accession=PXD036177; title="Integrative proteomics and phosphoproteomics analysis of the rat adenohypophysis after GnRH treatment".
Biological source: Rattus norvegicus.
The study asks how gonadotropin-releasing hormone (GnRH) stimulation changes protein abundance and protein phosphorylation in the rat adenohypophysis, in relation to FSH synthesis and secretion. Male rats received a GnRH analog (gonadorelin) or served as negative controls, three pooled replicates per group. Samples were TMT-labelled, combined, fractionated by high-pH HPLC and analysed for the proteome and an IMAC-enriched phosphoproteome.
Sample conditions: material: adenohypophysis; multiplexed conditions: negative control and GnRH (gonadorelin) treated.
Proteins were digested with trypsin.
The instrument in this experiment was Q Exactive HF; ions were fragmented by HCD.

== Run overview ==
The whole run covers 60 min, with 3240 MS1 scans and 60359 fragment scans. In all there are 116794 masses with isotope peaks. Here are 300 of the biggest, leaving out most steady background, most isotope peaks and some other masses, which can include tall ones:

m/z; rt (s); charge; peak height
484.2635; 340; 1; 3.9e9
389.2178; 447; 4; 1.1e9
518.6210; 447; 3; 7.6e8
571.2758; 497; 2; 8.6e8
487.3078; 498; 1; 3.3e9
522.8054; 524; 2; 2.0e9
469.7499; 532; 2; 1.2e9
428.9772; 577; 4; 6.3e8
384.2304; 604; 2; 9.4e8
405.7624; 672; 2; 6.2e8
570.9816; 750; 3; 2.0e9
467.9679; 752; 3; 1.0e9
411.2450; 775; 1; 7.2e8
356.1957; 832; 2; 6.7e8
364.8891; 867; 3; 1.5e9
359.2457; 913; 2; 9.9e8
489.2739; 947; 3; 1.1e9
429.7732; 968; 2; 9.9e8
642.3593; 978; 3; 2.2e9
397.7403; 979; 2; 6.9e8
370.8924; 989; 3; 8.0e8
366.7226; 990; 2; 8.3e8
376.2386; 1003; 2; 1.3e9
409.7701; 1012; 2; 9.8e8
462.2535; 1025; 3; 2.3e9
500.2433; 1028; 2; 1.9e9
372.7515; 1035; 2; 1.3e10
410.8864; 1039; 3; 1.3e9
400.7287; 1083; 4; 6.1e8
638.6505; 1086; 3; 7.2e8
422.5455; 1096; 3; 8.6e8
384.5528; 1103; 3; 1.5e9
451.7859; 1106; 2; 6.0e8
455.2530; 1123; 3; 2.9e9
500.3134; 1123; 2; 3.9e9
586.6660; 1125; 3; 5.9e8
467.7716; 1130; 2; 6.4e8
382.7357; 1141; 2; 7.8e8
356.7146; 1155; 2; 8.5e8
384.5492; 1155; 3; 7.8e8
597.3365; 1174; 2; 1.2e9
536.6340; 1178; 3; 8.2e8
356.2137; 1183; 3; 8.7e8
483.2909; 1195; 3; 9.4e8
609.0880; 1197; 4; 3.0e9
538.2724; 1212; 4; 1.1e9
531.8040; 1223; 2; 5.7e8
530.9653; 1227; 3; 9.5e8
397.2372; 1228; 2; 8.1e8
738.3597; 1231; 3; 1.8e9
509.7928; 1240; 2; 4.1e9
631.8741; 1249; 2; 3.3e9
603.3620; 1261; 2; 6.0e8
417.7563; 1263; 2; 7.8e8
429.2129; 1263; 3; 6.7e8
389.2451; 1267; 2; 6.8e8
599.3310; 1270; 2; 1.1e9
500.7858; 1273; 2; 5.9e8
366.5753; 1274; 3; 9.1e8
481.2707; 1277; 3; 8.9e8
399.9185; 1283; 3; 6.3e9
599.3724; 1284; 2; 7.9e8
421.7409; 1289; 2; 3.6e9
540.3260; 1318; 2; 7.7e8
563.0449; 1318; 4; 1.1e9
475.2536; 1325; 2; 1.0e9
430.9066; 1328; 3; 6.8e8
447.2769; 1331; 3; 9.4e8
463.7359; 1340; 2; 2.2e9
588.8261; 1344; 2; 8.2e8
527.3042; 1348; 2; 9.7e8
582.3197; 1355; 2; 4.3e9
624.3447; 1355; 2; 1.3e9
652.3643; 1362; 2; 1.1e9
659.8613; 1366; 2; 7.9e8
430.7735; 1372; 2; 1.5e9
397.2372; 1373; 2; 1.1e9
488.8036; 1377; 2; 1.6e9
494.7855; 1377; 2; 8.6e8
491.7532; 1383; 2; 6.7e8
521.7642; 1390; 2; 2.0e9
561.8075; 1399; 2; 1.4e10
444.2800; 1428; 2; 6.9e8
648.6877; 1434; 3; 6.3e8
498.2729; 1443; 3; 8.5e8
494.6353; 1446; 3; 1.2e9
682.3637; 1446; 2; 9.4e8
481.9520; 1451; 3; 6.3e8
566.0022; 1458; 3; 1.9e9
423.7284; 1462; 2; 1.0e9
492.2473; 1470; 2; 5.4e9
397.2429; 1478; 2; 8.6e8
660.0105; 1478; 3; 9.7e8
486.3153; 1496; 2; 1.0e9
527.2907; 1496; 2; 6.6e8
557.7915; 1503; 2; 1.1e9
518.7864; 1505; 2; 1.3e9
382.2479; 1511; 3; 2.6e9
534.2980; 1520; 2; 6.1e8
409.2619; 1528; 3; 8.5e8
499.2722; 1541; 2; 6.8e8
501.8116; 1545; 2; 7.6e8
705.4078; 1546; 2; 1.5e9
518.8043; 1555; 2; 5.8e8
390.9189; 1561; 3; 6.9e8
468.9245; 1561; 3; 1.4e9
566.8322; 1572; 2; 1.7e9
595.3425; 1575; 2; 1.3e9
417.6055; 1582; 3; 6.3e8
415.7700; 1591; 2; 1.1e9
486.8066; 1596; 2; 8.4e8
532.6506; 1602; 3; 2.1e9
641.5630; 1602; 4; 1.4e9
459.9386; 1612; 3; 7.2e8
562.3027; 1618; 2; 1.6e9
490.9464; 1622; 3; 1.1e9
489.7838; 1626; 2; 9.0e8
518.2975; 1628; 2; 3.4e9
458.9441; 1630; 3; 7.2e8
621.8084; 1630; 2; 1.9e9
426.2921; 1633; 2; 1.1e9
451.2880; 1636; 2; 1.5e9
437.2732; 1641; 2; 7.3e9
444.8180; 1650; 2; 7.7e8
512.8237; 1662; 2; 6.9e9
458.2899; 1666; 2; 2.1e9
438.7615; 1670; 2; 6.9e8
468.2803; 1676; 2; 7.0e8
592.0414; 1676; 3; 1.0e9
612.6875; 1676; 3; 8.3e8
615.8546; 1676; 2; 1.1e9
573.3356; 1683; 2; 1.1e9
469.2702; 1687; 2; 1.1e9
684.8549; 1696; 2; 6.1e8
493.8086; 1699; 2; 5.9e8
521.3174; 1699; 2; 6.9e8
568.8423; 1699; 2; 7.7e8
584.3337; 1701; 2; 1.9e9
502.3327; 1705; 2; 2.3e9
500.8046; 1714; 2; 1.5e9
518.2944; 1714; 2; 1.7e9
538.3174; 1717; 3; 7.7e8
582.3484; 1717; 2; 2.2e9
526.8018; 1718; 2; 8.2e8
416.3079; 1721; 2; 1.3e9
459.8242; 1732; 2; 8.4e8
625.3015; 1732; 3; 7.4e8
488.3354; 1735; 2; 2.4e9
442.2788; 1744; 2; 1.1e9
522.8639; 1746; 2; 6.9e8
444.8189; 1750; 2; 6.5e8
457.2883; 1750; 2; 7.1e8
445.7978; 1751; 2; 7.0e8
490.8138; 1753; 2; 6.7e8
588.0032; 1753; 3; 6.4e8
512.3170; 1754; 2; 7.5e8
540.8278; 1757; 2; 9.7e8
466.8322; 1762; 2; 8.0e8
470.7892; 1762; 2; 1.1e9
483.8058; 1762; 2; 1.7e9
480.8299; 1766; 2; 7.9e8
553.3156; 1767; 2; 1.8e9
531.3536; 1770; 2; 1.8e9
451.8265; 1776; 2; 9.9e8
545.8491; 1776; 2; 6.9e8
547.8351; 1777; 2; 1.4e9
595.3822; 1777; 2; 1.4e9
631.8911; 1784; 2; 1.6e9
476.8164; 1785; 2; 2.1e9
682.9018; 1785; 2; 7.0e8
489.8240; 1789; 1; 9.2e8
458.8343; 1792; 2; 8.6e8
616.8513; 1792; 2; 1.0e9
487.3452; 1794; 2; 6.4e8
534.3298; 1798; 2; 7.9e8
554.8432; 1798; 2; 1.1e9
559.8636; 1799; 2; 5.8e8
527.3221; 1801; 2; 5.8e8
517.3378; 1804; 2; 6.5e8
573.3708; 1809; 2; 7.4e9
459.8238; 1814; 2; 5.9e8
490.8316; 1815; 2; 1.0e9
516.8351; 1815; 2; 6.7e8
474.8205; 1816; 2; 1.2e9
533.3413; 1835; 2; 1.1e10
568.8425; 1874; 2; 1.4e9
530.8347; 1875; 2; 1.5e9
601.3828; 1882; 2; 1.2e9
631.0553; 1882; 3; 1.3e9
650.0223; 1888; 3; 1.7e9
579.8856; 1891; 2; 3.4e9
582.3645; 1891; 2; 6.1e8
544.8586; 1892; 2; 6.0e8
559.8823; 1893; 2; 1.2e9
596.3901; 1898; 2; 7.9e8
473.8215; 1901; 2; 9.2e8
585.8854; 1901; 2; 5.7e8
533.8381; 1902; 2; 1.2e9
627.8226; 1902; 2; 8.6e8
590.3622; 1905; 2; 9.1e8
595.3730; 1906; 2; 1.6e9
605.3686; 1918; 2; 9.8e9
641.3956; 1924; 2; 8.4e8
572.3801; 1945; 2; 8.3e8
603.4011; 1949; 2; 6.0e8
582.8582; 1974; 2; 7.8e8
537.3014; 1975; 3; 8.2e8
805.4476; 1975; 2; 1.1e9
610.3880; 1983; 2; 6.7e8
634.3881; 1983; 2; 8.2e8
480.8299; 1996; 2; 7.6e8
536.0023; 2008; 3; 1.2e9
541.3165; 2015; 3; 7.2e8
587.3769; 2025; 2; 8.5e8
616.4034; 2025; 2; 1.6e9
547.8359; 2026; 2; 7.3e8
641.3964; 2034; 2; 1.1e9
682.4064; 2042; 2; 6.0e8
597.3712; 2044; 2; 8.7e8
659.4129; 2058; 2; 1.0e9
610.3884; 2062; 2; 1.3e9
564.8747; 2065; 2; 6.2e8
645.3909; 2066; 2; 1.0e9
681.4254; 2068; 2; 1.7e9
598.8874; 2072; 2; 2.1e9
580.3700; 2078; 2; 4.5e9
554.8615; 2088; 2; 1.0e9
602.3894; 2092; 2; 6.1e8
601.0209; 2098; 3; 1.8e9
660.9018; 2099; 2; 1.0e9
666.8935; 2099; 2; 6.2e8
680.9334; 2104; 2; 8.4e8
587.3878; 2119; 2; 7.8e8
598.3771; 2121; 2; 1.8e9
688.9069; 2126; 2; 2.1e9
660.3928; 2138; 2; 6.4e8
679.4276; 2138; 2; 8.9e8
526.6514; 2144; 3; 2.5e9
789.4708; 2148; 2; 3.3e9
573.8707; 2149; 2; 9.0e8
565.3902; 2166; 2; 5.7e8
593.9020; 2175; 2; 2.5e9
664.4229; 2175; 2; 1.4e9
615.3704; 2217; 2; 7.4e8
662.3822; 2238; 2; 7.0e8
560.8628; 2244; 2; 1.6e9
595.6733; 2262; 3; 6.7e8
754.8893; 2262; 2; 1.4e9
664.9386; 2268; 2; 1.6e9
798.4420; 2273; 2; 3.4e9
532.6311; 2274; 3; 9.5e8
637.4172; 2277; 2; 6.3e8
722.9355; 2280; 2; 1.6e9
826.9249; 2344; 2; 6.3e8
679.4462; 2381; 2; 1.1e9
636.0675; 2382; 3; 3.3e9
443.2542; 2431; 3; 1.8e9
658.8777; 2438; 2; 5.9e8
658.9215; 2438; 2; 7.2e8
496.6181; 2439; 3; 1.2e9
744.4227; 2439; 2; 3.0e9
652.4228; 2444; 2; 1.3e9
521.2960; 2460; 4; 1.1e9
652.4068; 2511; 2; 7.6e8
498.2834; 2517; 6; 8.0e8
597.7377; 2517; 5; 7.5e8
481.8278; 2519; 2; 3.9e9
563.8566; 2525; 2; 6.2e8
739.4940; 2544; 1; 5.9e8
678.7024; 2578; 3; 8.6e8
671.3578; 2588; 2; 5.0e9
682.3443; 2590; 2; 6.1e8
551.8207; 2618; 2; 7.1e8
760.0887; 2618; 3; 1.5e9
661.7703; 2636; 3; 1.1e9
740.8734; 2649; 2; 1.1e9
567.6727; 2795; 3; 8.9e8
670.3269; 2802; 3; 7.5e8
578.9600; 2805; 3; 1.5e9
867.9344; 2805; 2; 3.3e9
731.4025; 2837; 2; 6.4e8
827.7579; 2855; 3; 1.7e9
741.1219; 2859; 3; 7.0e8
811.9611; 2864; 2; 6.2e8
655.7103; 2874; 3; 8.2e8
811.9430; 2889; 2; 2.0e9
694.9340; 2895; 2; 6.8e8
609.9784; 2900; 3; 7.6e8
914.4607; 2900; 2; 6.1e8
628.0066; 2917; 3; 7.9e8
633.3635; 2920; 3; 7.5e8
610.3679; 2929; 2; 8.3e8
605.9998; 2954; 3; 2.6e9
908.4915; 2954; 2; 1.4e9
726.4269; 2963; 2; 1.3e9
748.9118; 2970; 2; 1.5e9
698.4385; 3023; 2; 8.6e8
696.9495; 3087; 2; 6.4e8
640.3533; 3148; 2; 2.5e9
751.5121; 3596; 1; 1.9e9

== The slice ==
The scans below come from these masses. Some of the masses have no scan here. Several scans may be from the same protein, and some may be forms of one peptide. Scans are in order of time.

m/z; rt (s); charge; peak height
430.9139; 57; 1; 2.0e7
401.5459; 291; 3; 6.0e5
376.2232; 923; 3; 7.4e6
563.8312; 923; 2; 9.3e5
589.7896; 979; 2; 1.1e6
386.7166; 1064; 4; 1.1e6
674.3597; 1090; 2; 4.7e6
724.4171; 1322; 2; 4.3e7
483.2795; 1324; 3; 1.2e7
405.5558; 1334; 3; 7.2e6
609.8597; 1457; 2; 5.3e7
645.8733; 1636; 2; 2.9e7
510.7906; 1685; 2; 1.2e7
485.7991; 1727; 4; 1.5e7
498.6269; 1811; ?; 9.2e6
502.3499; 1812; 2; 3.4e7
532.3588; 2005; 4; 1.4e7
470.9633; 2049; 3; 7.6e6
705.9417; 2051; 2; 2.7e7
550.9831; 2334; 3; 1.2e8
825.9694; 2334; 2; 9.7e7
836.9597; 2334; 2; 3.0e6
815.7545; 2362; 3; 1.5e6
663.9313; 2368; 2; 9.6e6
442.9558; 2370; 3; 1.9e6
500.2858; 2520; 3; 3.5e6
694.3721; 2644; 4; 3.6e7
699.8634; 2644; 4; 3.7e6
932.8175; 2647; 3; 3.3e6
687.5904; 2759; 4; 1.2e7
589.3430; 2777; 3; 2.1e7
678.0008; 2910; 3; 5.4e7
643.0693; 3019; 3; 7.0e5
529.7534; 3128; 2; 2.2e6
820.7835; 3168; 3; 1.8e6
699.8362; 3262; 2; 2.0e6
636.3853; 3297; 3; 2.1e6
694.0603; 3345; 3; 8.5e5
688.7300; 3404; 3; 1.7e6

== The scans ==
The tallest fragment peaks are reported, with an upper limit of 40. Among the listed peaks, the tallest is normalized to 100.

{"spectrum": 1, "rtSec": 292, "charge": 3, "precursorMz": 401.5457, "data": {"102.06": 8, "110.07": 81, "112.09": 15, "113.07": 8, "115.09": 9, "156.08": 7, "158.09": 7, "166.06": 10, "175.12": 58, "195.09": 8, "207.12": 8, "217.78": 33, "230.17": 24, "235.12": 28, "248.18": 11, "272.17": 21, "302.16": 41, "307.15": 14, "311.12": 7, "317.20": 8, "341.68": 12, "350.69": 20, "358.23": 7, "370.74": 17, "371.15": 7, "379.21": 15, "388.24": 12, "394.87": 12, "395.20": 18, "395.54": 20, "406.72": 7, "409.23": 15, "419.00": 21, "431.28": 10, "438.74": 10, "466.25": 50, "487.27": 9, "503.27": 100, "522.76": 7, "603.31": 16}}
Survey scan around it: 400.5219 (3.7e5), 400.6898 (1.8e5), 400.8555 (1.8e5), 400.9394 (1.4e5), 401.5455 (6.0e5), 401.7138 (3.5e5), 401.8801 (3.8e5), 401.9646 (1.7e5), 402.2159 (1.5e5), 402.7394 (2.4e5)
Rank 1: [TMT6plex]-SADPHGHPR (prob. 99%)
Peak labels:
- b3, 503.27
- H immonium, 110.07
- y1, 175.12
- y4, 466.25
- y5 2+, 302.16
- internal PH, 235.12
- whole tag, 230.17
- y2, 272.17
- y6 2+, 350.69
- prec-H2O 3+, 395.54
- y5, 603.31
- R-NH3 immonium, 112.09
- y3, 409.23
- b2, 388.24
- internal HG, 195.09
- internal PH-CO, 207.12
- b1, 317.20
- y1-NH3, 158.09

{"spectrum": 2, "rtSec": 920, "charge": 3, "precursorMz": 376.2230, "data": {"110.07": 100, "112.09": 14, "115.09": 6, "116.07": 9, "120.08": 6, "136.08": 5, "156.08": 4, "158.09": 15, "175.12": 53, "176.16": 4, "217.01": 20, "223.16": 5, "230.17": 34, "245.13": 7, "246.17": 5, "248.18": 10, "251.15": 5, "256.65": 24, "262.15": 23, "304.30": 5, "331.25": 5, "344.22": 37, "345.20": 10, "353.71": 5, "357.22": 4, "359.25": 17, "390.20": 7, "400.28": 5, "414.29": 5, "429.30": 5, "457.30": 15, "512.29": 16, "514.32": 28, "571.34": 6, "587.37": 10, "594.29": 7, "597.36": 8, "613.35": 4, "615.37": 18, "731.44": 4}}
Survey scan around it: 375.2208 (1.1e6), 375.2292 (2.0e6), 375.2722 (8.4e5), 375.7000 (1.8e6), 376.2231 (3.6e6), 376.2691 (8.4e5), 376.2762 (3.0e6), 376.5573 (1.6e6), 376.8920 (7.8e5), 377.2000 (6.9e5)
Rank 1: [TMT6plex]-NLGTHLSR (prob. 99%)
Peak labels:
- H immonium, 110.07
- y1, 175.12
- b1, 344.22
- whole tag, 230.17
- b3, 514.32
- y4 2+, 256.65
- y2, 262.15
- b4, 615.37
- y4, 512.29
- b2, 457.30
- y1-NH3, 158.09
- R-NH3 immonium, 112.09
- a4, 587.37
- b4-H2O, 597.36
- y2-NH3, 245.13
- a2, 429.30
- internal HL-CO, 223.16
- internal HL, 251.15
- y5, 613.35
- y3-H2O, 357.22

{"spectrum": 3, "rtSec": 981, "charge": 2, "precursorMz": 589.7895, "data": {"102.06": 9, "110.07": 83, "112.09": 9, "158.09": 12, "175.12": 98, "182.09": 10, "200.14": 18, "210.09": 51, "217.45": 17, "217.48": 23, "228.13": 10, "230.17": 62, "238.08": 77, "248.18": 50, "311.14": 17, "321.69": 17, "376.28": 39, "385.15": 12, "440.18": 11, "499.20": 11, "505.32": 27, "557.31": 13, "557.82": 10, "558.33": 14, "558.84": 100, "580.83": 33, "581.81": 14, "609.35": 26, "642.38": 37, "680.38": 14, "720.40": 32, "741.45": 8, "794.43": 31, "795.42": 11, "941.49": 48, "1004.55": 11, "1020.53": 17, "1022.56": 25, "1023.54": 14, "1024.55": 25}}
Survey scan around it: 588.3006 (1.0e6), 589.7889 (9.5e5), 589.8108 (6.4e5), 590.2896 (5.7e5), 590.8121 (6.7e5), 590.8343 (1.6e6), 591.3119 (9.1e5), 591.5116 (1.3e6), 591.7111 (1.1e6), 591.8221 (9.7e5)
Rank 1: no confident match

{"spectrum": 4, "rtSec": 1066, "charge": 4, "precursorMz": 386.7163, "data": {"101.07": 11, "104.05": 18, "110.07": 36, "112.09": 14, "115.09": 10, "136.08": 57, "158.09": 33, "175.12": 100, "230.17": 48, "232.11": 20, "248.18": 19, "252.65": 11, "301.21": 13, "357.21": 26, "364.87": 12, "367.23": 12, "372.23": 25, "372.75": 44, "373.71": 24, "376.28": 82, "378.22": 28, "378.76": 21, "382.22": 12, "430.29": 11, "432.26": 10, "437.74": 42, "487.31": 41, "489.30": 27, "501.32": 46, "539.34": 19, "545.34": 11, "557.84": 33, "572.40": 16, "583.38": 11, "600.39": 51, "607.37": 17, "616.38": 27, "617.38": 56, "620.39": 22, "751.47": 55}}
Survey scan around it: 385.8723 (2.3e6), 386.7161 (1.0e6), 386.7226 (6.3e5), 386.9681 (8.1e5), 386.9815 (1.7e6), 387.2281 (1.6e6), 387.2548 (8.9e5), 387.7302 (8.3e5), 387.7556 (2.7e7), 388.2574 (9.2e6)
Rank 1: [TMT6plex]-HHLEQMYK[TMT6plex] (prob. 99%)
Peak labels:
- y1, 376.28
- Y immonium, 136.08
- whole tag, 230.17
- b5 2+, 437.74
- H immonium, 110.07
- b4 2+, 373.71
- y2, 539.34
- M immonium, 104.05
- b1, 367.23
- Q immonium, 101.07
- b2 2+, 252.65

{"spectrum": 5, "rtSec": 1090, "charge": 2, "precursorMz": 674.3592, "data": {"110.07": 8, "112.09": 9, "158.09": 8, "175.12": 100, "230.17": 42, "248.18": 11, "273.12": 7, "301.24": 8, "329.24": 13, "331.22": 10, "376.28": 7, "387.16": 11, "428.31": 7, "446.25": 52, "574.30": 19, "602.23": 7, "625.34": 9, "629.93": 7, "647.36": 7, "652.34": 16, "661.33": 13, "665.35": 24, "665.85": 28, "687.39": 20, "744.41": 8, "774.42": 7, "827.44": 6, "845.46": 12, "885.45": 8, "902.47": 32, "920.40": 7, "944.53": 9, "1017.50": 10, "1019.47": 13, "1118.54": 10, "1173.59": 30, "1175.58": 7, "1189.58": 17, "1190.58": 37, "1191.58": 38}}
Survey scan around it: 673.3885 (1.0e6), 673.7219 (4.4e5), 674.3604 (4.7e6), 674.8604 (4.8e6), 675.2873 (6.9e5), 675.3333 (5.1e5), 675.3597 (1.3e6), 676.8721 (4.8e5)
Rank 1: [TMT6plex]-TN[Deamidated]QIGTVNDR (prob. 99%)
Peak labels:
- y1, 175.12
- b2, 446.25
- whole tag, 230.17
- y8, 902.47
- b9, 1173.59
- prec-NH3 2+, 665.85
- prec-H2O 2+, 665.35
- b4, 687.39
- b3, 574.30
- y6, 661.33
- b6, 845.46
- y3-NH3, 387.16
- b1, 331.22
- y9, 1017.50
- b7, 944.53
- R-NH3 immonium, 112.09
- y8-NH3, 885.45
- y1-NH3, 158.09
- b5, 744.41
- y7, 774.42
- y2-NH3, 273.12
- b6-H2O, 827.44

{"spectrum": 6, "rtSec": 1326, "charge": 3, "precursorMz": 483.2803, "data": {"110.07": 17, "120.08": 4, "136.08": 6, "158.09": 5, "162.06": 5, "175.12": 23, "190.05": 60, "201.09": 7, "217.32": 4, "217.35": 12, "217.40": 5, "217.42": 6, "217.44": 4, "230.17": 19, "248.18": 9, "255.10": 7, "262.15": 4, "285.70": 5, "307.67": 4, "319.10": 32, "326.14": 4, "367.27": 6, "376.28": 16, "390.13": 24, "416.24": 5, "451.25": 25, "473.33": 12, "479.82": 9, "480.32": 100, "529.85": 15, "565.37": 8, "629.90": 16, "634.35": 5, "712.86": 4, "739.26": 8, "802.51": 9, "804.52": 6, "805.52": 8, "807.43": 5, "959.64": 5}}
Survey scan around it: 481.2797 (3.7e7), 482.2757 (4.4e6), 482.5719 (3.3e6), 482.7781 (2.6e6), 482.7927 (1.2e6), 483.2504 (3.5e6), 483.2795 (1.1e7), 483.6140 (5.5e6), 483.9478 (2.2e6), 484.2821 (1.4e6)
Rank 1: [Acetyl]-M[Oxidation]EAVPEK[TMT6plex]K[TMT6plex] (prob. 99%)
Peak labels:
- y4 2+, 480.32
- b1, 190.05
- b2, 319.10
- b3, 390.13
- whole tag, 230.17
- y7 2+, 629.90
- y1, 376.28
- y5 2+, 529.85
- y6 2+, 565.37
- b2-CH4SO, 255.10
- internal EA, 201.09
- y2 2+, 367.27
- y4, 959.64
- a1, 162.06
- b3-CH4SO, 326.14

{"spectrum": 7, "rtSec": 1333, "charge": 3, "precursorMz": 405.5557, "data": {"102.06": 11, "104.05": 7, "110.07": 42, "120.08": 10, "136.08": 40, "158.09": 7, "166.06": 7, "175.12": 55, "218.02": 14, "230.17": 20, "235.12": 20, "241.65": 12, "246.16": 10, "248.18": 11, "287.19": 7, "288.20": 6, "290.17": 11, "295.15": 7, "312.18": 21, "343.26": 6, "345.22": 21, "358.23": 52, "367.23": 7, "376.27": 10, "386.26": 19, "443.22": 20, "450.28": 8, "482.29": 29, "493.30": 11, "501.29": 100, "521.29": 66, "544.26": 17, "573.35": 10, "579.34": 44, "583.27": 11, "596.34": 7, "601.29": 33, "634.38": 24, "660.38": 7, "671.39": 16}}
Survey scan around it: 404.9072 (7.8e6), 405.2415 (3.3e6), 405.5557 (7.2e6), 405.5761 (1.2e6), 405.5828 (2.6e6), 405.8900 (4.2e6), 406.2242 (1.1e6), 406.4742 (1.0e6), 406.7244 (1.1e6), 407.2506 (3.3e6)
Rank 1: [TMT6plex]-GVDLGTMHR (prob. 99%)
Peak labels:
- b3, 501.29
- y1, 175.12
- H immonium, 110.07
- y5, 601.29
- y2, 312.18
- whole tag, 230.17
- y3, 443.22
- b2, 386.26
- y4, 544.26
- b5, 671.39
- y5-H2O, 583.27
- M immonium, 104.05
- y2-NH3, 295.15
- y1-NH3, 158.09
- b1, 287.19
Further peaks fit a co-eluting peptide: [TMT6plex]-QYLPHVAR [z=3] - y2 246.16, y3 345.22, y4 482.29, b2 521.29, y5 579.34, b3 634.38

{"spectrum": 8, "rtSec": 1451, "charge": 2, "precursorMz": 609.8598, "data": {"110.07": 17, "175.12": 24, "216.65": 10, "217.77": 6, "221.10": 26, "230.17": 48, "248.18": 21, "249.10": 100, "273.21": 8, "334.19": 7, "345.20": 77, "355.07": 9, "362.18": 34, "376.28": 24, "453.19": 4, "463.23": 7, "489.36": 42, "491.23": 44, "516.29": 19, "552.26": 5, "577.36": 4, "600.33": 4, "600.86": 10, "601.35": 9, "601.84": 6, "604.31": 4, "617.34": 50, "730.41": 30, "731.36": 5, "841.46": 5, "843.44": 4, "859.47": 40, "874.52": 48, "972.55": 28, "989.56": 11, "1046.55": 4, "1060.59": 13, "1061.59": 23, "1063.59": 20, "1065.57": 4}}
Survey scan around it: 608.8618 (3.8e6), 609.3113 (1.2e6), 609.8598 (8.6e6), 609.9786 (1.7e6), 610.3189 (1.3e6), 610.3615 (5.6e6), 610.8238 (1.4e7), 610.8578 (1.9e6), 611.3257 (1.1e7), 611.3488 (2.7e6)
Rank 1: [TMT6plex]-DGVNDIK[TMT6plex] (prob. 80%)
Peak labels:
- b1, 345.20
- y6, 874.52
- whole tag, 230.17
- y2, 489.36
- y1, 376.28
- prec-H2O 2+, 600.86
- prec-NH3 2+, 601.35
- b6, 843.44

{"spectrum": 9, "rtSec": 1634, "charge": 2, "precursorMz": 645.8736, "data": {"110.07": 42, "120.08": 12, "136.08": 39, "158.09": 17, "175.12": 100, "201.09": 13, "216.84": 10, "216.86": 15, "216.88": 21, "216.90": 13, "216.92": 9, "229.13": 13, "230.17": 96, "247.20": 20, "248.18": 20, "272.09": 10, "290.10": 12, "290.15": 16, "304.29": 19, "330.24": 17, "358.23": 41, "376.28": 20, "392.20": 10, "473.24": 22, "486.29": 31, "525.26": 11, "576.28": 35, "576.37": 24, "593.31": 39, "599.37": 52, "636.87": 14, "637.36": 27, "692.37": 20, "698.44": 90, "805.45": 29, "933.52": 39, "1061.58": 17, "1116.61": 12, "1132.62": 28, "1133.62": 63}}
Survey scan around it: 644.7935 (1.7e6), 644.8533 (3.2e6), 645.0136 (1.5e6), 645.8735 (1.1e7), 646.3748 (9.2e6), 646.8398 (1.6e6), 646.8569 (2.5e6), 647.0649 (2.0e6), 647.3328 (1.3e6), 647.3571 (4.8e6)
Rank 1: [TMT6plex]-QQLVPSYAR (prob. 99%)
Peak labels:
- y1, 175.12
- whole tag, 230.17
- b4, 698.44
- b3, 599.37
- b1, 358.23
- y8, 933.52
- y5, 593.31
- Y immonium, 136.08
- y5-NH3, 576.28
- b2, 486.29
- y7, 805.45
- prec-NH3 2+, 637.36
- y6, 692.37
- a1, 330.24
- y1-NH3, 158.09
- prec-H2O 2+, 636.87
- y2-NH3, 229.13
- y3-NH3, 392.20

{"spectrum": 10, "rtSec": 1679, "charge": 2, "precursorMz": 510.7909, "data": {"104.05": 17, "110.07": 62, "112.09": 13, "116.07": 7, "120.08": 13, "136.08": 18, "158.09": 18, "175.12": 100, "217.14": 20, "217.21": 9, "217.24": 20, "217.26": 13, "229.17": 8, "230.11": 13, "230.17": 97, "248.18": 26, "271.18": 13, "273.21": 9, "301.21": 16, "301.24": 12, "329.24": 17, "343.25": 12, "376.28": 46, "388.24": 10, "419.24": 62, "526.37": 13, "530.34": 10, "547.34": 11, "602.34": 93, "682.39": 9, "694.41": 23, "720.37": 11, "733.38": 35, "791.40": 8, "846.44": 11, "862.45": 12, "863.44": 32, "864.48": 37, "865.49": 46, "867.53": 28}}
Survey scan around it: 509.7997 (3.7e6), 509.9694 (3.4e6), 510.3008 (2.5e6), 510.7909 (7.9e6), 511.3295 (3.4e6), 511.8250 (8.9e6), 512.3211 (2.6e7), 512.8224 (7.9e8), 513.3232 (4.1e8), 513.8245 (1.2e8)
Rank 1: [TMT6plex]-ASVN[Deamidated]MLR (prob. 98%)
Peak labels:
- y1, 175.12
- whole tag, 230.17
- b4, 602.34
- y3, 419.24
- b5, 733.38
- y1-NH3, 158.09
- M immonium, 104.05
- b1, 301.21
- R-NH3 immonium, 112.09
- y2-NH3, 271.18
- y6, 720.37
- b2, 388.24
- a1, 273.21

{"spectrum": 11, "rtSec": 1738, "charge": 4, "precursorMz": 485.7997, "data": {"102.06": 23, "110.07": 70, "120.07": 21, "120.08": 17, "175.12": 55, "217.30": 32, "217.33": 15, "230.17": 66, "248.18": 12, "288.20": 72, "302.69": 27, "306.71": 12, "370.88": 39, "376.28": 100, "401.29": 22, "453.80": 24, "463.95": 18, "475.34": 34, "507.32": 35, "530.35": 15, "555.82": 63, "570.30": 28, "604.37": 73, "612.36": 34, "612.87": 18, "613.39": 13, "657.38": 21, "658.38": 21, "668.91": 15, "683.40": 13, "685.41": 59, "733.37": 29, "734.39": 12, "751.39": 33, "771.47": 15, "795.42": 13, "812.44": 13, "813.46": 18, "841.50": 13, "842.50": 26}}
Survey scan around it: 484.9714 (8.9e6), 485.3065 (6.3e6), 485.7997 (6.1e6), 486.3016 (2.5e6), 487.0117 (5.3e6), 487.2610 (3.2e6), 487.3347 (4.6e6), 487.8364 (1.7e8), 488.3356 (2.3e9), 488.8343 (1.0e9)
Rank 1: [TMT6plex]-QHK[TMT6plex]EELLPMK[TMT6plex] (prob. 90%)
Peak labels:
- y1, 376.28
- y3, 604.37
- H immonium, 110.07
- whole tag, 230.17
- b5 2+, 555.82
- b5 3+, 370.88
- y2, 507.32
- b6 2+, 612.36
- y3 2+, 302.69
- E immonium, 102.06
- b7 2+, 668.91

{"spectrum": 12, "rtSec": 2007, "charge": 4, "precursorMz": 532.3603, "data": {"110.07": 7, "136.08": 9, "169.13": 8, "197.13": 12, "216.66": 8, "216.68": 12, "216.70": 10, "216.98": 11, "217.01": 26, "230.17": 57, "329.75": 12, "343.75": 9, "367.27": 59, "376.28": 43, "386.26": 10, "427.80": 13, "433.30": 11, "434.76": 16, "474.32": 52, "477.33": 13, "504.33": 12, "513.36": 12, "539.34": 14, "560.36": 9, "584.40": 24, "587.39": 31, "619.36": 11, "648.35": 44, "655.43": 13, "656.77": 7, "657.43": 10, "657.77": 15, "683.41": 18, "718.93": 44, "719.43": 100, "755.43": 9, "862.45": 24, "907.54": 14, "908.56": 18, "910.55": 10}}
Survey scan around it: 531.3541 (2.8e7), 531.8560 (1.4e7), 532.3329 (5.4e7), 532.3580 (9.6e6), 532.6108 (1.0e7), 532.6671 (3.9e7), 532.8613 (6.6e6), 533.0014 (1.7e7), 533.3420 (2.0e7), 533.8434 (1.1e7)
Rank 1: [TMT6plex]-K[TMT6plex]VPAVPETLK[TMT6plex]K[TMT6plex] (prob. 60%)
Peak labels:
- y2 2+, 367.27
- whole tag, 230.17
- y1, 376.28
- y6 2+, 587.39
- b4 2+, 427.80
- b5 2+, 477.33
- b2 2+, 343.75

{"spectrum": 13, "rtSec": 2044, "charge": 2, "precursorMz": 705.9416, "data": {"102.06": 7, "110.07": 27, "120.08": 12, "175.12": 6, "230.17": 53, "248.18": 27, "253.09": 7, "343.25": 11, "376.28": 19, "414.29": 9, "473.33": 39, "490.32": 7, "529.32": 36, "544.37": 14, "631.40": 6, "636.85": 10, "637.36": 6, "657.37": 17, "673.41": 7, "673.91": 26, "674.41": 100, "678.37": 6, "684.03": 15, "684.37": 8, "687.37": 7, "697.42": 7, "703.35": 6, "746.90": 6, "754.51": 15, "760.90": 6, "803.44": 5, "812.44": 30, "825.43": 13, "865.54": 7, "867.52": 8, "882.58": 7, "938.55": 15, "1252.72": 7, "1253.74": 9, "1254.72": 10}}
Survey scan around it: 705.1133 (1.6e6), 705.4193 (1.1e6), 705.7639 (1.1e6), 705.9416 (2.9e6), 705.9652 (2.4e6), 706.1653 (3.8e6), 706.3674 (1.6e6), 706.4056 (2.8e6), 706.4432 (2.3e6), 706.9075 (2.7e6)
Rank 1: [TMT6plex]-LADQPLAPK[TMT6plex] (prob. 99%)
Peak labels:
- whole tag, 230.17
- y2, 473.33
- b3, 529.32
- y1, 376.28
- b4, 657.37
- y5, 754.51
- b7, 938.55
- y3, 544.37
- b1, 343.25
- b2, 414.29
- b6, 867.52
- y6-NH3, 865.54
- prec-NH3 2+, 697.42

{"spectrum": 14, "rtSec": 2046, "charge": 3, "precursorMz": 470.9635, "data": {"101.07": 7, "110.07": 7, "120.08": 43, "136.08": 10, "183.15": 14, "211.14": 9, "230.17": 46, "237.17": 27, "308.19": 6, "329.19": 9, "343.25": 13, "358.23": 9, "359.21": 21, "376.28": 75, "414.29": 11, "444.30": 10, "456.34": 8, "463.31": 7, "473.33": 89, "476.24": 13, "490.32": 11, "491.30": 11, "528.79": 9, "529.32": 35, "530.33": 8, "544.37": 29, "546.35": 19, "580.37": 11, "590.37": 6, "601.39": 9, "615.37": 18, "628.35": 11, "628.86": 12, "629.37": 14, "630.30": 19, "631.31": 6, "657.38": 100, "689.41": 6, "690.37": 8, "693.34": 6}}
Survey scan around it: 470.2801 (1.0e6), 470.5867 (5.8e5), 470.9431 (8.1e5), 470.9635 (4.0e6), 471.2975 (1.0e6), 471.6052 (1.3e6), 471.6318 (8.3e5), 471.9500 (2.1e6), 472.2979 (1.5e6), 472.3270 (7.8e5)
The same neutral mass as scan 13, at another charge and at about the same time. The peaks in common include that scan's b1, b2, b3, b4, y1, y2 and y3.
Rank 1: [TMT6plex]-LADQPLAPK[TMT6plex] (prob. 99%)
Peak labels:
- b4, 657.38
- y2, 473.33
- y1, 376.28
- whole tag, 230.17
- b3, 529.32
- y3, 544.37
- y2 2+, 237.17
- internal PL-CO, 183.15
- b1, 343.25
- b2, 414.29
- internal PL, 211.14
- Q immonium, 101.07

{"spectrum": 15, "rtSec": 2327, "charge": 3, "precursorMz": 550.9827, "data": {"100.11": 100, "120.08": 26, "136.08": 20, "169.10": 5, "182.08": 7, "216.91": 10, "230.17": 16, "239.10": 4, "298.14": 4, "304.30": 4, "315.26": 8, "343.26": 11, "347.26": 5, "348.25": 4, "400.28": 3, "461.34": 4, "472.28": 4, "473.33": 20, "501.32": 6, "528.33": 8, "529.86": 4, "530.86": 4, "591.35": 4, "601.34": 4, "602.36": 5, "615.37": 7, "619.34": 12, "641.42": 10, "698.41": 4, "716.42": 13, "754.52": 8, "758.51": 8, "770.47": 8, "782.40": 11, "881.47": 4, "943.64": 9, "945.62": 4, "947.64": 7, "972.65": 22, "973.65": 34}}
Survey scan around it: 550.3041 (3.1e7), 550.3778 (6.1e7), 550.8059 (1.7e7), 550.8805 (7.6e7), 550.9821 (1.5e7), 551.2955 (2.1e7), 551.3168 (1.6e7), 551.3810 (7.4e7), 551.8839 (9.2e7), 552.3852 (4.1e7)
Rank 1: [TMT6plex]-AGNFYVPAEPK[TMT6plex] (prob. 99%)
Peak labels:
- F immonium, 120.08
- Y immonium, 136.08
- y2, 473.33
- whole tag, 230.17
- b4, 619.34
- b5, 782.40
- y5, 770.47
- internal PAE, 298.14
- b6, 881.47
- a4, 591.35
- b3, 472.28

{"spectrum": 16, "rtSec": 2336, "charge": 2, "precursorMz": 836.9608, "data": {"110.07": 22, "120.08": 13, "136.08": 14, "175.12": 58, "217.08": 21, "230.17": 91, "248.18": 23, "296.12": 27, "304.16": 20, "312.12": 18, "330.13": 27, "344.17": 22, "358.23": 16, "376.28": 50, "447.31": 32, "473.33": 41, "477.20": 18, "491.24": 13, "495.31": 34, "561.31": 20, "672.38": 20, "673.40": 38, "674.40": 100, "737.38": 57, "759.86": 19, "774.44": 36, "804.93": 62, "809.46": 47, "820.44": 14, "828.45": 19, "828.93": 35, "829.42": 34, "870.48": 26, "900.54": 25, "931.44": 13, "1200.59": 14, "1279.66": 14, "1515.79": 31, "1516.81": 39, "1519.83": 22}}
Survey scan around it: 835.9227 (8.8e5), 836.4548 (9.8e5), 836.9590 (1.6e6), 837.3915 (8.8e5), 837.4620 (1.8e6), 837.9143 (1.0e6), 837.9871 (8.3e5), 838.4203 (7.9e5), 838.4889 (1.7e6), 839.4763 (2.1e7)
Rank 1: no confident match

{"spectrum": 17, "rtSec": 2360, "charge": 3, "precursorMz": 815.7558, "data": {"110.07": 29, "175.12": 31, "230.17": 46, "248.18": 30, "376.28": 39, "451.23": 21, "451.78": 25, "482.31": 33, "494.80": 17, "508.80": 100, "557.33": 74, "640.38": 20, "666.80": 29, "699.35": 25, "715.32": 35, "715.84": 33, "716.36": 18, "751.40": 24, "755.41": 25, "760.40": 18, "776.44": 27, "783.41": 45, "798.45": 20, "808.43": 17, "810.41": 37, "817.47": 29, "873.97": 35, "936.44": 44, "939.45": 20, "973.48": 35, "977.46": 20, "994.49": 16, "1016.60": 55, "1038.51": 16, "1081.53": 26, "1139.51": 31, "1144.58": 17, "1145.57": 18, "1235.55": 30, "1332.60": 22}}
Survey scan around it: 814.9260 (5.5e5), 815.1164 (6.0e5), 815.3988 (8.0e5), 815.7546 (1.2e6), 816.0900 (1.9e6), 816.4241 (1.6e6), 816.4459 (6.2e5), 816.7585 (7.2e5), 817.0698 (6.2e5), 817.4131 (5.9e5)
Rank 1: [TMT6plex]-K[TMT6plex]WENPPPSN[Deamidated]AGLEDFER (prob. 90%)
Peak labels:
- b4 2+, 508.80
- b5 2+, 557.33
- b4, 1016.60
- whole tag, 230.17
- y8, 936.44
- y13 2+, 715.32
- y1, 175.12
- y11, 1235.55
- y12 2+, 666.80
- b9 2+, 755.41
- b3 2+, 451.78
- y12, 1332.60
- y3, 451.23

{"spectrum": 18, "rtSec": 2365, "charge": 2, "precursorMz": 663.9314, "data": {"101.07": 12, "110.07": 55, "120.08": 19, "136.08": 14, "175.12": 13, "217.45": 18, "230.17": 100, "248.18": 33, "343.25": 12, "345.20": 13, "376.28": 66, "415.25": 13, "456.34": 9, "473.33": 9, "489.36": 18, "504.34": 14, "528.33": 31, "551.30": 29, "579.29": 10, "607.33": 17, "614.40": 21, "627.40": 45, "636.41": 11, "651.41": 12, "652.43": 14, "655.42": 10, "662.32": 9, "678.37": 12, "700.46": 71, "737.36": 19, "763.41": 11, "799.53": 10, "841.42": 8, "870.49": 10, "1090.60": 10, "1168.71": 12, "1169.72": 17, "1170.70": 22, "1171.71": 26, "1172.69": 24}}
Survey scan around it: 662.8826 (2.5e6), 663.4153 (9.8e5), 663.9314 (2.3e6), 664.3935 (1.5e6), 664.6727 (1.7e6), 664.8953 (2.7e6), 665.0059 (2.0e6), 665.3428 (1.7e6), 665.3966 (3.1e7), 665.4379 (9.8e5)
Rank 1: [TMT6plex]-GQLVPNLK[TMT6plex] (prob. 99%)
Peak labels:
- whole tag, 230.17
- y4, 700.46
- y1, 376.28
- b4, 627.40
- b3, 528.33
- y2, 489.36
- b2, 415.25
- Q immonium, 101.07
- y5, 799.53
- prec-NH3 2+, 655.42

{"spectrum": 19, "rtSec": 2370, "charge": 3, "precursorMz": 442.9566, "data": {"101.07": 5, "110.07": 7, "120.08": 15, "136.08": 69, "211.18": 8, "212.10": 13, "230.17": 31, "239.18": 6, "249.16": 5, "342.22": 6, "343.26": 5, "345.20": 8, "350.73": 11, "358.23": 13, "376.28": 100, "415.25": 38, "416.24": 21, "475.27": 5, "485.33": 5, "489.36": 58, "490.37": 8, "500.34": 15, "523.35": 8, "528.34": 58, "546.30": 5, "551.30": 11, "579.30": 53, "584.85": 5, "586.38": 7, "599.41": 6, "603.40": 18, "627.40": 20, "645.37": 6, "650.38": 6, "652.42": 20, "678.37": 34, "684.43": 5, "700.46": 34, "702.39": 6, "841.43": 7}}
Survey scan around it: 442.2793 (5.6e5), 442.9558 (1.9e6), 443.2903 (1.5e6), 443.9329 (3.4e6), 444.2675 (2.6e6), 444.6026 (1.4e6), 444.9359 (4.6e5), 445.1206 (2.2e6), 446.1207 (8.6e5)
Same neutral mass as scan 18, at another charge and at about the same time. Shared peaks include that scan's b2, b3, b4, y1, y2 and y4.
Rank 1: [TMT6plex]-GQLVPNLK[TMT6plex] (prob. 98%)
Peak labels:
- y1, 376.28
- y2, 489.36
- b3, 528.34
- b2, 415.25
- y4, 700.46
- whole tag, 230.17
- b4, 627.40
- y3, 603.40
- a3, 500.34
- internal PN, 212.10
- y4 2+, 350.73
- y3-NH3, 586.38
- y4-NH3 2+, 342.22
- a4, 599.41
- Q immonium, 101.07

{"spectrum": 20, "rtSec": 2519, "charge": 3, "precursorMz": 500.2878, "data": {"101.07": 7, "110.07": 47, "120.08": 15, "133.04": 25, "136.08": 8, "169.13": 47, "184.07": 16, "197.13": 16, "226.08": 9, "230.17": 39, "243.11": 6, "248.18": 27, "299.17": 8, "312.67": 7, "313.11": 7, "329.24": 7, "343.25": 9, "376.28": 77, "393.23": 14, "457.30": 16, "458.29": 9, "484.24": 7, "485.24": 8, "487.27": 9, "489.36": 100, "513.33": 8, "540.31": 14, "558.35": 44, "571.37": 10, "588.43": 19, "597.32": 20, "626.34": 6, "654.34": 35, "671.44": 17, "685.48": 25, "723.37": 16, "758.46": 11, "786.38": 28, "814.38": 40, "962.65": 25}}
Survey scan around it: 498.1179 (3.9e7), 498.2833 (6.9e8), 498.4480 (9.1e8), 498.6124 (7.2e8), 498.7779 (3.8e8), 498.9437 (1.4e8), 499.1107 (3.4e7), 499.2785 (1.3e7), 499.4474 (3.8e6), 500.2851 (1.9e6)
Rank 1: [TMT6plex]-YFGGC[Carbamidomethyl]PVIK[TMT6plex] (prob. 99%)
Peak labels:
- y2, 489.36
- y1, 376.28
- internal PV-CO, 169.13
- b5, 814.38
- whole tag, 230.17
- b4, 654.34
- a5, 786.38
- C(cam) immonium, 133.04
- y4, 685.48
- b3, 597.32
- y3, 588.43
- internal PV, 197.13
- F immonium, 120.08
- b1, 393.23
- y4 2+, 343.25
- Y immonium, 136.08

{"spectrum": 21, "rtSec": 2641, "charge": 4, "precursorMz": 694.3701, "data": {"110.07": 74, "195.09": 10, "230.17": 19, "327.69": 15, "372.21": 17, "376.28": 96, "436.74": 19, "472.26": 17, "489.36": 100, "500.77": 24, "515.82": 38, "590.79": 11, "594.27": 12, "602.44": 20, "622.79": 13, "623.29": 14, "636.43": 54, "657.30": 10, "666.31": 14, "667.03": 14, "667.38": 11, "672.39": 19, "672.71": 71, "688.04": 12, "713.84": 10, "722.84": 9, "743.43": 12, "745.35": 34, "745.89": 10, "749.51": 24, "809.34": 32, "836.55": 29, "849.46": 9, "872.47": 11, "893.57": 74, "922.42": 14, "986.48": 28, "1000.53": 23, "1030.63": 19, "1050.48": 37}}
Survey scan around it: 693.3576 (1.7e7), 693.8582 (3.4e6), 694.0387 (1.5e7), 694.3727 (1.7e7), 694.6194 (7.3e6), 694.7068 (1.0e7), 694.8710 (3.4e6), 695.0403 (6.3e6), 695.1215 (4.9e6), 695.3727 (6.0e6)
Rank 1: [TMT6plex]-AAAASAAEAGIATPGTEDSDDALLK[TMT6plex] (prob. 90%)
Peak labels:
- y2, 489.36
- y1, 376.28
- b10, 1000.53
- y3, 602.44
- whole tag, 230.17
- b6, 672.39
- b7, 743.43
- b8, 872.47
Further peaks fit a co-eluting peptide: [TMT6plex]-GEMM[Oxidation]DLQHGSLFLK[TMT6plex] [z=3] - y3 636.43, y4 749.51, b5 809.34, y5 836.55, y6 893.57, b6 922.42, y7 1030.63, b7 1050.48

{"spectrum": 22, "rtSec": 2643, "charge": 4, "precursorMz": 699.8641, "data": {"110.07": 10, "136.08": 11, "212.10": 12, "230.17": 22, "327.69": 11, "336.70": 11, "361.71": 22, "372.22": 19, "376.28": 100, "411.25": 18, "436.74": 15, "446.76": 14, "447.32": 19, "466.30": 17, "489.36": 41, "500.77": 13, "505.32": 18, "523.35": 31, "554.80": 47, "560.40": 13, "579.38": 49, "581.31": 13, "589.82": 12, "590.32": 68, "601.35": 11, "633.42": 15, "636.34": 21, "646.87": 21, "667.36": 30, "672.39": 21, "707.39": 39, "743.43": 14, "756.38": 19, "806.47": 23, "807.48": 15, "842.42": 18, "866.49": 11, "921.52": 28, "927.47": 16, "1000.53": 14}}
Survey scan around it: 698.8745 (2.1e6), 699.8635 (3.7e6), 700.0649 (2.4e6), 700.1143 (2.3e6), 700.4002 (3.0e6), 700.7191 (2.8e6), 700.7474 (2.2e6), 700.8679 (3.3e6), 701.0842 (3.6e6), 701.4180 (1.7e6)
Rank 1: [TMT6plex]-AAAASAAEAGIATPGTEDSDDALLK[TMT6plex] with a sodium ion in place of a proton (+21.982 Da); the site is not settled (prob. 40%)
Peak labels:
- y1, 376.28
- y2, 489.36
- whole tag, 230.17
- b6, 672.39
- y12 2+, 756.38
- y14 2+, 842.42
- y16 2+, 927.47
- b10, 1000.53
- b7, 743.43
- b5, 601.35

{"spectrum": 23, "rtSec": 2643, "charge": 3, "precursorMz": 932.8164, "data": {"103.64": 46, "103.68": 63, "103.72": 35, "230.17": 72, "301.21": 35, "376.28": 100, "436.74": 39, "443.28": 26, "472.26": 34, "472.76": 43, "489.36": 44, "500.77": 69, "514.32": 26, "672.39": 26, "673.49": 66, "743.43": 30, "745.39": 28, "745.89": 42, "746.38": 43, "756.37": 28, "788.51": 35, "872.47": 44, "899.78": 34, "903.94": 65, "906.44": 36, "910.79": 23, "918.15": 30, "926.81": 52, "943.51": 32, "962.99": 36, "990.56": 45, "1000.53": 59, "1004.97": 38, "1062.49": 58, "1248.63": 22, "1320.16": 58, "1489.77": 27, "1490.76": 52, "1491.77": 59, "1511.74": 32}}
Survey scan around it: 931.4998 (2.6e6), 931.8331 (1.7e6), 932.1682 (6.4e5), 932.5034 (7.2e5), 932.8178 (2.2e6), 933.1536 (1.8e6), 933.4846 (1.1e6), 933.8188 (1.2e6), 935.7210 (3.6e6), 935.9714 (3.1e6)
Compared with scan 21, this peptide measures about 21.98 Da heavier. Recurring here: scan 21's b6, b7, b8, b10, y1 and y2.
Rank 1: [TMT6plex]-AAAASAAEAGIATPGTEDSDDALLK[TMT6plex] plus a sodium ion in place of a proton (+21.982 Da), site not determined (prob. 90%)
Peak labels:
- y1, 376.28
- whole tag, 230.17
- y4, 673.49
- b10, 1000.53
- prec-H2O 3+, 926.81
- y7, 990.56
- b8, 872.47
- y2, 489.36
- y17 2+, 962.99
- b1, 301.21
- y5, 788.51
- b9, 943.51
- y12, 1511.74
- b7, 743.43
- y12 2+, 756.37
- b6, 672.39
- b3, 443.28
- b4, 514.32
- y24 2+, 1248.63

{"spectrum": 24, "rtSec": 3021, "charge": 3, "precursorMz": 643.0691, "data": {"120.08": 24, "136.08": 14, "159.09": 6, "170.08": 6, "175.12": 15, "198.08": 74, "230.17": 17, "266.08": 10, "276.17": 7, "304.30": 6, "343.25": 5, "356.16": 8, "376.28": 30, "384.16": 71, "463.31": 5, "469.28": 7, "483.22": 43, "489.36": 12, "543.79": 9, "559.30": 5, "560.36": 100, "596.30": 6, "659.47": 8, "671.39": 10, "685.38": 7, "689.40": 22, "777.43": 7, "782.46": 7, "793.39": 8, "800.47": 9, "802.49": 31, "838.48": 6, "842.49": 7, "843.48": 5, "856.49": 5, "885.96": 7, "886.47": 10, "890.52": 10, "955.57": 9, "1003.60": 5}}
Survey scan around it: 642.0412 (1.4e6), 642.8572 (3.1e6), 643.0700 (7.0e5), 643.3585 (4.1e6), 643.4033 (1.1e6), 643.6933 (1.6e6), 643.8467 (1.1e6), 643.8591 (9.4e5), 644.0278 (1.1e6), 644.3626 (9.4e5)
Rank 1: [TMT6plex]-LVPSETVIAEGILK[TMT6plex] (prob. 90%)
Peak labels:
- y1, 376.28
- whole tag, 230.17
- y2, 489.36
- b7, 955.57
- y4, 659.47
- b6-H2O, 838.48
- b6, 856.49
- b1, 343.25

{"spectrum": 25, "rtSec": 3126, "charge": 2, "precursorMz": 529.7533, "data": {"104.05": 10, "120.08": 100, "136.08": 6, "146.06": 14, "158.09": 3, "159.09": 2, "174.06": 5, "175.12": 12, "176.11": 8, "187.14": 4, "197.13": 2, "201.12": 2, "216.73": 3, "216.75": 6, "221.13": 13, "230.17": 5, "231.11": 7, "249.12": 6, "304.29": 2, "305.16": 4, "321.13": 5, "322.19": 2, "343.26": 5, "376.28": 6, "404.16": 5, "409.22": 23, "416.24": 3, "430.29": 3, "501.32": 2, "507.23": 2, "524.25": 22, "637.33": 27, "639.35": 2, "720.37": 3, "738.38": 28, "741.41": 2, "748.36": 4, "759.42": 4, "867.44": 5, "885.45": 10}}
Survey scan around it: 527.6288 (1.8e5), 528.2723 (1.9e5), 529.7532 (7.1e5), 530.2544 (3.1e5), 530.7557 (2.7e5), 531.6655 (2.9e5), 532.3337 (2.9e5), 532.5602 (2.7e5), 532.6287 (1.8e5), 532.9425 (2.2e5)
Rank 1: [Acetyl]-MFTLDSFR (prob. 99%)
Peak labels:
- F immonium, 120.08
- y6, 738.38
- y5, 637.33
- y3, 409.22
- y4, 524.25
- a1, 146.06
- internal FT-CO, 221.13
- y1, 175.12
- y7, 885.45
- M immonium, 104.05
- internal FT-H2O, 231.11
- internal FT, 249.12
- b1, 174.06
- b2, 321.13
- y7-H2O, 867.44
- b3-H2O, 404.16
- y2-NH3, 305.16
- y1-NH3, 158.09
- y6-H2O, 720.37
- y2, 322.19
- y4-NH3, 507.23

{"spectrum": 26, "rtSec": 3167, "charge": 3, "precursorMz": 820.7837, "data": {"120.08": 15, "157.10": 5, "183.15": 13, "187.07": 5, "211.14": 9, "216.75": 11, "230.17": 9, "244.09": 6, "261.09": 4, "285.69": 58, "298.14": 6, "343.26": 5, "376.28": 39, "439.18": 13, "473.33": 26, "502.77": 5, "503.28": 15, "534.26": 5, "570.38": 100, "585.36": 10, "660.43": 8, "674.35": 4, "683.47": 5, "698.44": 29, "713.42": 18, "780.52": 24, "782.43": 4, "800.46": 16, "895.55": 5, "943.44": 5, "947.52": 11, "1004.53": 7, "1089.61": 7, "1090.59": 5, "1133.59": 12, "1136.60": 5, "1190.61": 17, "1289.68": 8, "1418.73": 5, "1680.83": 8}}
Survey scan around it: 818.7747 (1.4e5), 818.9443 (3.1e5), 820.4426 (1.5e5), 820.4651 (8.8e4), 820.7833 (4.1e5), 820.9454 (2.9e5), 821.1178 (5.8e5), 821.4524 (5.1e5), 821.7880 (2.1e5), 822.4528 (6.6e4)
Rank 1: [TMT6plex]-LC[Carbamidomethyl]PLSFGEGVEFDPLPPK[TMT6plex] (prob. 99%)
Peak labels:
- y3, 570.38
- y3 2+, 285.69
- y1, 376.28
- y2, 473.33
- y5, 780.52
- b4, 713.42
- b9, 1190.61
- b5, 800.46
- F immonium, 120.08
- b2, 503.28
- internal PL-CO, 183.15
- b8, 1133.59
- b6, 947.52
- whole tag, 230.17
- internal PL, 211.14
- b10, 1289.68
- b13, 1680.83
- internal GEG, 244.09
- y6, 895.55
- b11, 1418.73
- internal GE, 187.07
- b1, 343.26
- y4, 683.47
- internal GV, 157.10

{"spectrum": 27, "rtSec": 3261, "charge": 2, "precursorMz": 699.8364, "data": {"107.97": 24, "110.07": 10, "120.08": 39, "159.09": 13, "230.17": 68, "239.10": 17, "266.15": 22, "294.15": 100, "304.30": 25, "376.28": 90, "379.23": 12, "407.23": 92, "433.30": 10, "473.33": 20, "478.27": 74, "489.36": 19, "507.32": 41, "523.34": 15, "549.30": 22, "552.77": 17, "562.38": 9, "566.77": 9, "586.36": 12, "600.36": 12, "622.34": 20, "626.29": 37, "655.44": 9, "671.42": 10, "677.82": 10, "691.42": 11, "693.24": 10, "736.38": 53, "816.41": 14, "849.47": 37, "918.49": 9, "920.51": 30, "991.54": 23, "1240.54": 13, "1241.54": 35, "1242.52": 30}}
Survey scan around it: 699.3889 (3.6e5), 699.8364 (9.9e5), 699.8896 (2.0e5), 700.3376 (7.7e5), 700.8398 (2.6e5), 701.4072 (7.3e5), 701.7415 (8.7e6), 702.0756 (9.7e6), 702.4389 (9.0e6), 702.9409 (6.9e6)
Rank 1: no confident match

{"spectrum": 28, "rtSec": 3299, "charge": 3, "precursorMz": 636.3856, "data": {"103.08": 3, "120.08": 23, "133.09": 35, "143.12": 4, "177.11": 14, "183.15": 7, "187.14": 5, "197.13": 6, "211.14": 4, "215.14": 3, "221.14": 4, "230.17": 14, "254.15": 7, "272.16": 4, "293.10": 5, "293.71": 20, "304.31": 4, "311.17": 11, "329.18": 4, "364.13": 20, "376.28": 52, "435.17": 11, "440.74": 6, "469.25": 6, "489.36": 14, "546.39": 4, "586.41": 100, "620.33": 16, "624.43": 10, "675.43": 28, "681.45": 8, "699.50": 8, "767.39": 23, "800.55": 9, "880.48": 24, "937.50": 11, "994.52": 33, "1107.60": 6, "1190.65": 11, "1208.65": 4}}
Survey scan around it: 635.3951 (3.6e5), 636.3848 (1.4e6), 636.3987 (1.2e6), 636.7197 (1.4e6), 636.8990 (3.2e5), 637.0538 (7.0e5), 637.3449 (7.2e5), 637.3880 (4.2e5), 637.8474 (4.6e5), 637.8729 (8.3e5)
Rank 1: [TMT6plex]-ENFFLGGITLPLK[TMT6plex] (prob. 99%)
Peak labels:
- y3, 586.41
- y1, 376.28
- b7, 994.52
- b5, 880.48
- F immonium, 120.08
- b4, 767.39
- y3 2+, 293.71
- b3, 620.33
- y2, 489.36
- whole tag, 230.17
- b9-H2O, 1190.65
- b6, 937.50
- y5, 800.55
- y4, 699.50
- internal LP-CO, 183.15
- internal GIT-H2O, 254.15
- internal IT-H2O, 197.13
- b8, 1107.60
- internal IT-CO, 187.14
- internal LP, 211.14
- internal GIT, 272.16
- internal GGIT, 329.18
- b9, 1208.65
- internal IT, 215.14

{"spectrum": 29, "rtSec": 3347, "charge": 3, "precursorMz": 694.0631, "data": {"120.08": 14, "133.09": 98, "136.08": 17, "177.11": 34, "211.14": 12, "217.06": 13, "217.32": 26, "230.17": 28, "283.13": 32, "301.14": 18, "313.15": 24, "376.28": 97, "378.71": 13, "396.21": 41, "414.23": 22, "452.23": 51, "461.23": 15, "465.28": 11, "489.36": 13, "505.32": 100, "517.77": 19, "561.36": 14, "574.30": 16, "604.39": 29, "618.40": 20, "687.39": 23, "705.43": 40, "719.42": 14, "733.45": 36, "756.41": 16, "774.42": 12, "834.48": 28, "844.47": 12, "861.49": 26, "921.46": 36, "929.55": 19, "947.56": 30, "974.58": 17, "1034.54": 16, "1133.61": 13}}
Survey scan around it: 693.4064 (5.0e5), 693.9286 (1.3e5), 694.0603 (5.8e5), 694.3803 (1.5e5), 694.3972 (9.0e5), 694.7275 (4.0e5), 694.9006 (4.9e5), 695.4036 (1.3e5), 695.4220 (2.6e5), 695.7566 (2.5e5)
Rank 1: [TMT6plex]-SAADLSM[Oxidation]LVLESLEK[TMT6plex] (prob. 99%)
Peak labels:
- y2, 505.32
- y1, 376.28
- y4, 705.43
- b7, 921.46
- y6, 947.56
- y5, 834.48
- whole tag, 230.17
- b5, 687.39
- y3, 618.40
- y6-H2O, 929.55
- b8, 1034.54
- b6-H2O, 756.41
- b4, 574.30
- b9, 1133.61
- b6, 774.42
- y6-H2O 2+, 465.28

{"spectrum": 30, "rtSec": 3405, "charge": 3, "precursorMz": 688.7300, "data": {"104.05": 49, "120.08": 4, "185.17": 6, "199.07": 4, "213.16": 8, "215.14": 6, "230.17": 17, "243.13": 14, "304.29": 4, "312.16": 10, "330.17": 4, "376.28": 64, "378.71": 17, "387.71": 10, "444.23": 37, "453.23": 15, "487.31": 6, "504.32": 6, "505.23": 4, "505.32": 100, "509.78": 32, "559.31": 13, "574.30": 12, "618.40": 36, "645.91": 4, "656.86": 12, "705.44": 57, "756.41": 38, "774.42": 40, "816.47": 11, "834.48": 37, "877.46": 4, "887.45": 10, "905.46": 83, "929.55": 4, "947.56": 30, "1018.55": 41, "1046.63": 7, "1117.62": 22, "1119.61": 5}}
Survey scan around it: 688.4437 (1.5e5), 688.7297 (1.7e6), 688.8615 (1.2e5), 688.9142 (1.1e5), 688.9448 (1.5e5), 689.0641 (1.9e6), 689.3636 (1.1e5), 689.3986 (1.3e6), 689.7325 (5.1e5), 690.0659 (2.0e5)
Against scan 29, the neutral mass is about 16.00 Da lighter. Recurring here: scan 29's b4, b6, y1, y2, y3, y4, y5 and y6. Moved by the same mass: that scan's b7 to 905.46, b8 to 1018.55, b9 to 1117.62.
Rank 1: [TMT6plex]-SAADLSMLVLESLEK[TMT6plex] (prob. 99%)
Peak labels:
- y2, 505.32
- b7, 905.46
- y1, 376.28
- y4, 705.44
- M immonium, 104.05
- b8, 1018.55
- b6, 774.42
- b6-H2O, 756.41
- y5, 834.48
- y3, 618.40
- y6, 947.56
- b9, 1117.62
- whole tag, 230.17
- internal LE, 243.13
- b4, 574.30
- y5-H2O, 816.47
- internal LES-H2O, 312.16
- b7-H2O, 887.45
- internal LV, 213.16
- y7, 1046.63
- y2-H2O, 487.31
- internal LE-CO, 215.14
- internal LV-CO, 185.17
- internal LES, 330.17
- y6-H2O, 929.55

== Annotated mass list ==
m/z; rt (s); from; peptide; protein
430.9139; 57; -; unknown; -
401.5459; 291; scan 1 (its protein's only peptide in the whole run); [TMT6plex]-SADPHGHPR; Bmp15 (rests on one peptide)
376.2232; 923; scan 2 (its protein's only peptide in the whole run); [TMT6plex]-NLGTHLSR; Agap1 (rests on one peptide)
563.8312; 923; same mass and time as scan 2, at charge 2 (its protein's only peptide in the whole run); [TMT6plex]-NLGTHLSR; Agap1 (rests on one peptide)
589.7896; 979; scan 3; unknown; -
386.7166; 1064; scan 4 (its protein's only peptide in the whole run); [TMT6plex]-HHLEQMYK[TMT6plex]; Tmem201 (rests on one peptide)
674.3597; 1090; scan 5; [TMT6plex]-TN[Deamidated]QIGTVNDR; Ist1
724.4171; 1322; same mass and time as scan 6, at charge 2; [Acetyl]-M[Oxidation]EAVPEK[TMT6plex]K[TMT6plex]; Rpl7
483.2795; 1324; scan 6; [Acetyl]-M[Oxidation]EAVPEK[TMT6plex]K[TMT6plex]; Rpl7
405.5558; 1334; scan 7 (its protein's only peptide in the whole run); [TMT6plex]-GVDLGTMHR; Mtif3 (rests on one peptide)
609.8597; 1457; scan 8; [TMT6plex]-DGVNDIK[TMT6plex] (uncertain); a variant or close relative of Prkacb, if the peptide is right
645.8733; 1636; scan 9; [TMT6plex]-QQLVPSYAR; Complement C2 (Q7TP05)
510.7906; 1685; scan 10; [TMT6plex]-ASVN[Deamidated]MLR; Rpl7
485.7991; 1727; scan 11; [TMT6plex]-QHK[TMT6plex]EELLPMK[TMT6plex]; Complement C2 (Q7TP05)
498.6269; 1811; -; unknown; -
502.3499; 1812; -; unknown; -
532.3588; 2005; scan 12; [TMT6plex]-K[TMT6plex]VPAVPETLK[TMT6plex]K[TMT6plex] (uncertain); Rpl7, if the peptide is right
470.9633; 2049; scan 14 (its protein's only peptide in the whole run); [TMT6plex]-LADQPLAPK[TMT6plex]; Ubl7 (rests on one peptide)
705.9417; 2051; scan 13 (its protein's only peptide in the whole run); [TMT6plex]-LADQPLAPK[TMT6plex]; Ubl7 (rests on one peptide)
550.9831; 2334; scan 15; [TMT6plex]-AGNFYVPAEPK[TMT6plex]; Rpl7
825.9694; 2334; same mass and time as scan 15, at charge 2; [TMT6plex]-AGNFYVPAEPK[TMT6plex]; Rpl7
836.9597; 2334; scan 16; unknown; -
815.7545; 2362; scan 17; [TMT6plex]-K[TMT6plex]WENPPPSN[Deamidated]AGLEDFER; Prkacb
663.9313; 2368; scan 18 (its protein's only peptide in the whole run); [TMT6plex]-GQLVPNLK[TMT6plex]; Cpn2 (rests on one peptide)
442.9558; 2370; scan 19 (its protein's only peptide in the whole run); [TMT6plex]-GQLVPNLK[TMT6plex]; Cpn2 (rests on one peptide)
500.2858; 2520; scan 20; [TMT6plex]-YFGGC[Carbamidomethyl]PVIK[TMT6plex]; Dhx30
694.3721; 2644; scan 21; [TMT6plex]-AAAASAAEAGIATPGTEDSDDALLK[TMT6plex]; a variant or close relative of Psmd4
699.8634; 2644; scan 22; [TMT6plex]-AAAASAAEAGIATPGTEDSDDALLK[TMT6plex] + a sodium ion in place of a proton (+21.982 Da) (site open) (only a guess); a variant or close relative of Psmd4, if the peptide is right
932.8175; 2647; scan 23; [TMT6plex]-AAAASAAEAGIATPGTEDSDDALLK[TMT6plex] with a sodium ion in place of a proton (+21.982 Da); the site is not settled; a variant or close relative of Psmd4
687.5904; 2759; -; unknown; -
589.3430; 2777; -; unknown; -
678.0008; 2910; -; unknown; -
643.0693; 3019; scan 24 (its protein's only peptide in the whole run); [TMT6plex]-LVPSETVIAEGILK[TMT6plex]; Amigo2 (rests on one peptide)
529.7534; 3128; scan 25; [Acetyl]-MFTLDSFR; Dhx30
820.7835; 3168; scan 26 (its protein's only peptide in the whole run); [TMT6plex]-LC[Carbamidomethyl]PLSFGEGVEFDPLPPK[TMT6plex]; Rflnb (rests on one peptide)
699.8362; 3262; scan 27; unknown; -
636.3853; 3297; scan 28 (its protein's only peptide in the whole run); [TMT6plex]-ENFFLGGITLPLK[TMT6plex]; Pik3c2a (rests on one peptide)
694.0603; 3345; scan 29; [TMT6plex]-SAADLSM[Oxidation]LVLESLEK[TMT6plex]; Get4
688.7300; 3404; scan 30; [TMT6plex]-SAADLSMLVLESLEK[TMT6plex]; Get4

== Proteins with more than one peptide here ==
- Scans 6, 10 and 15: 3 peptides of Large ribosomal subunit protein uL30 (Rpl7, P05426). These scans cover residues 1-8, 90-100 and 140-146 of its 260 residues. Scan 12 may belong here too.
- Scans 9 and 11: 2 peptides of Complement C2 (Q7TP05). These scans cover residues 969-978 and 1083-1091 of its 1116 residues.
- Scans 20 and 25: 2 peptides of ATP-dependent RNA helicase DHX30 (Dhx30, Q5BJS0). These scans cover residues 1-8 and 602-610 of its 1194 residues.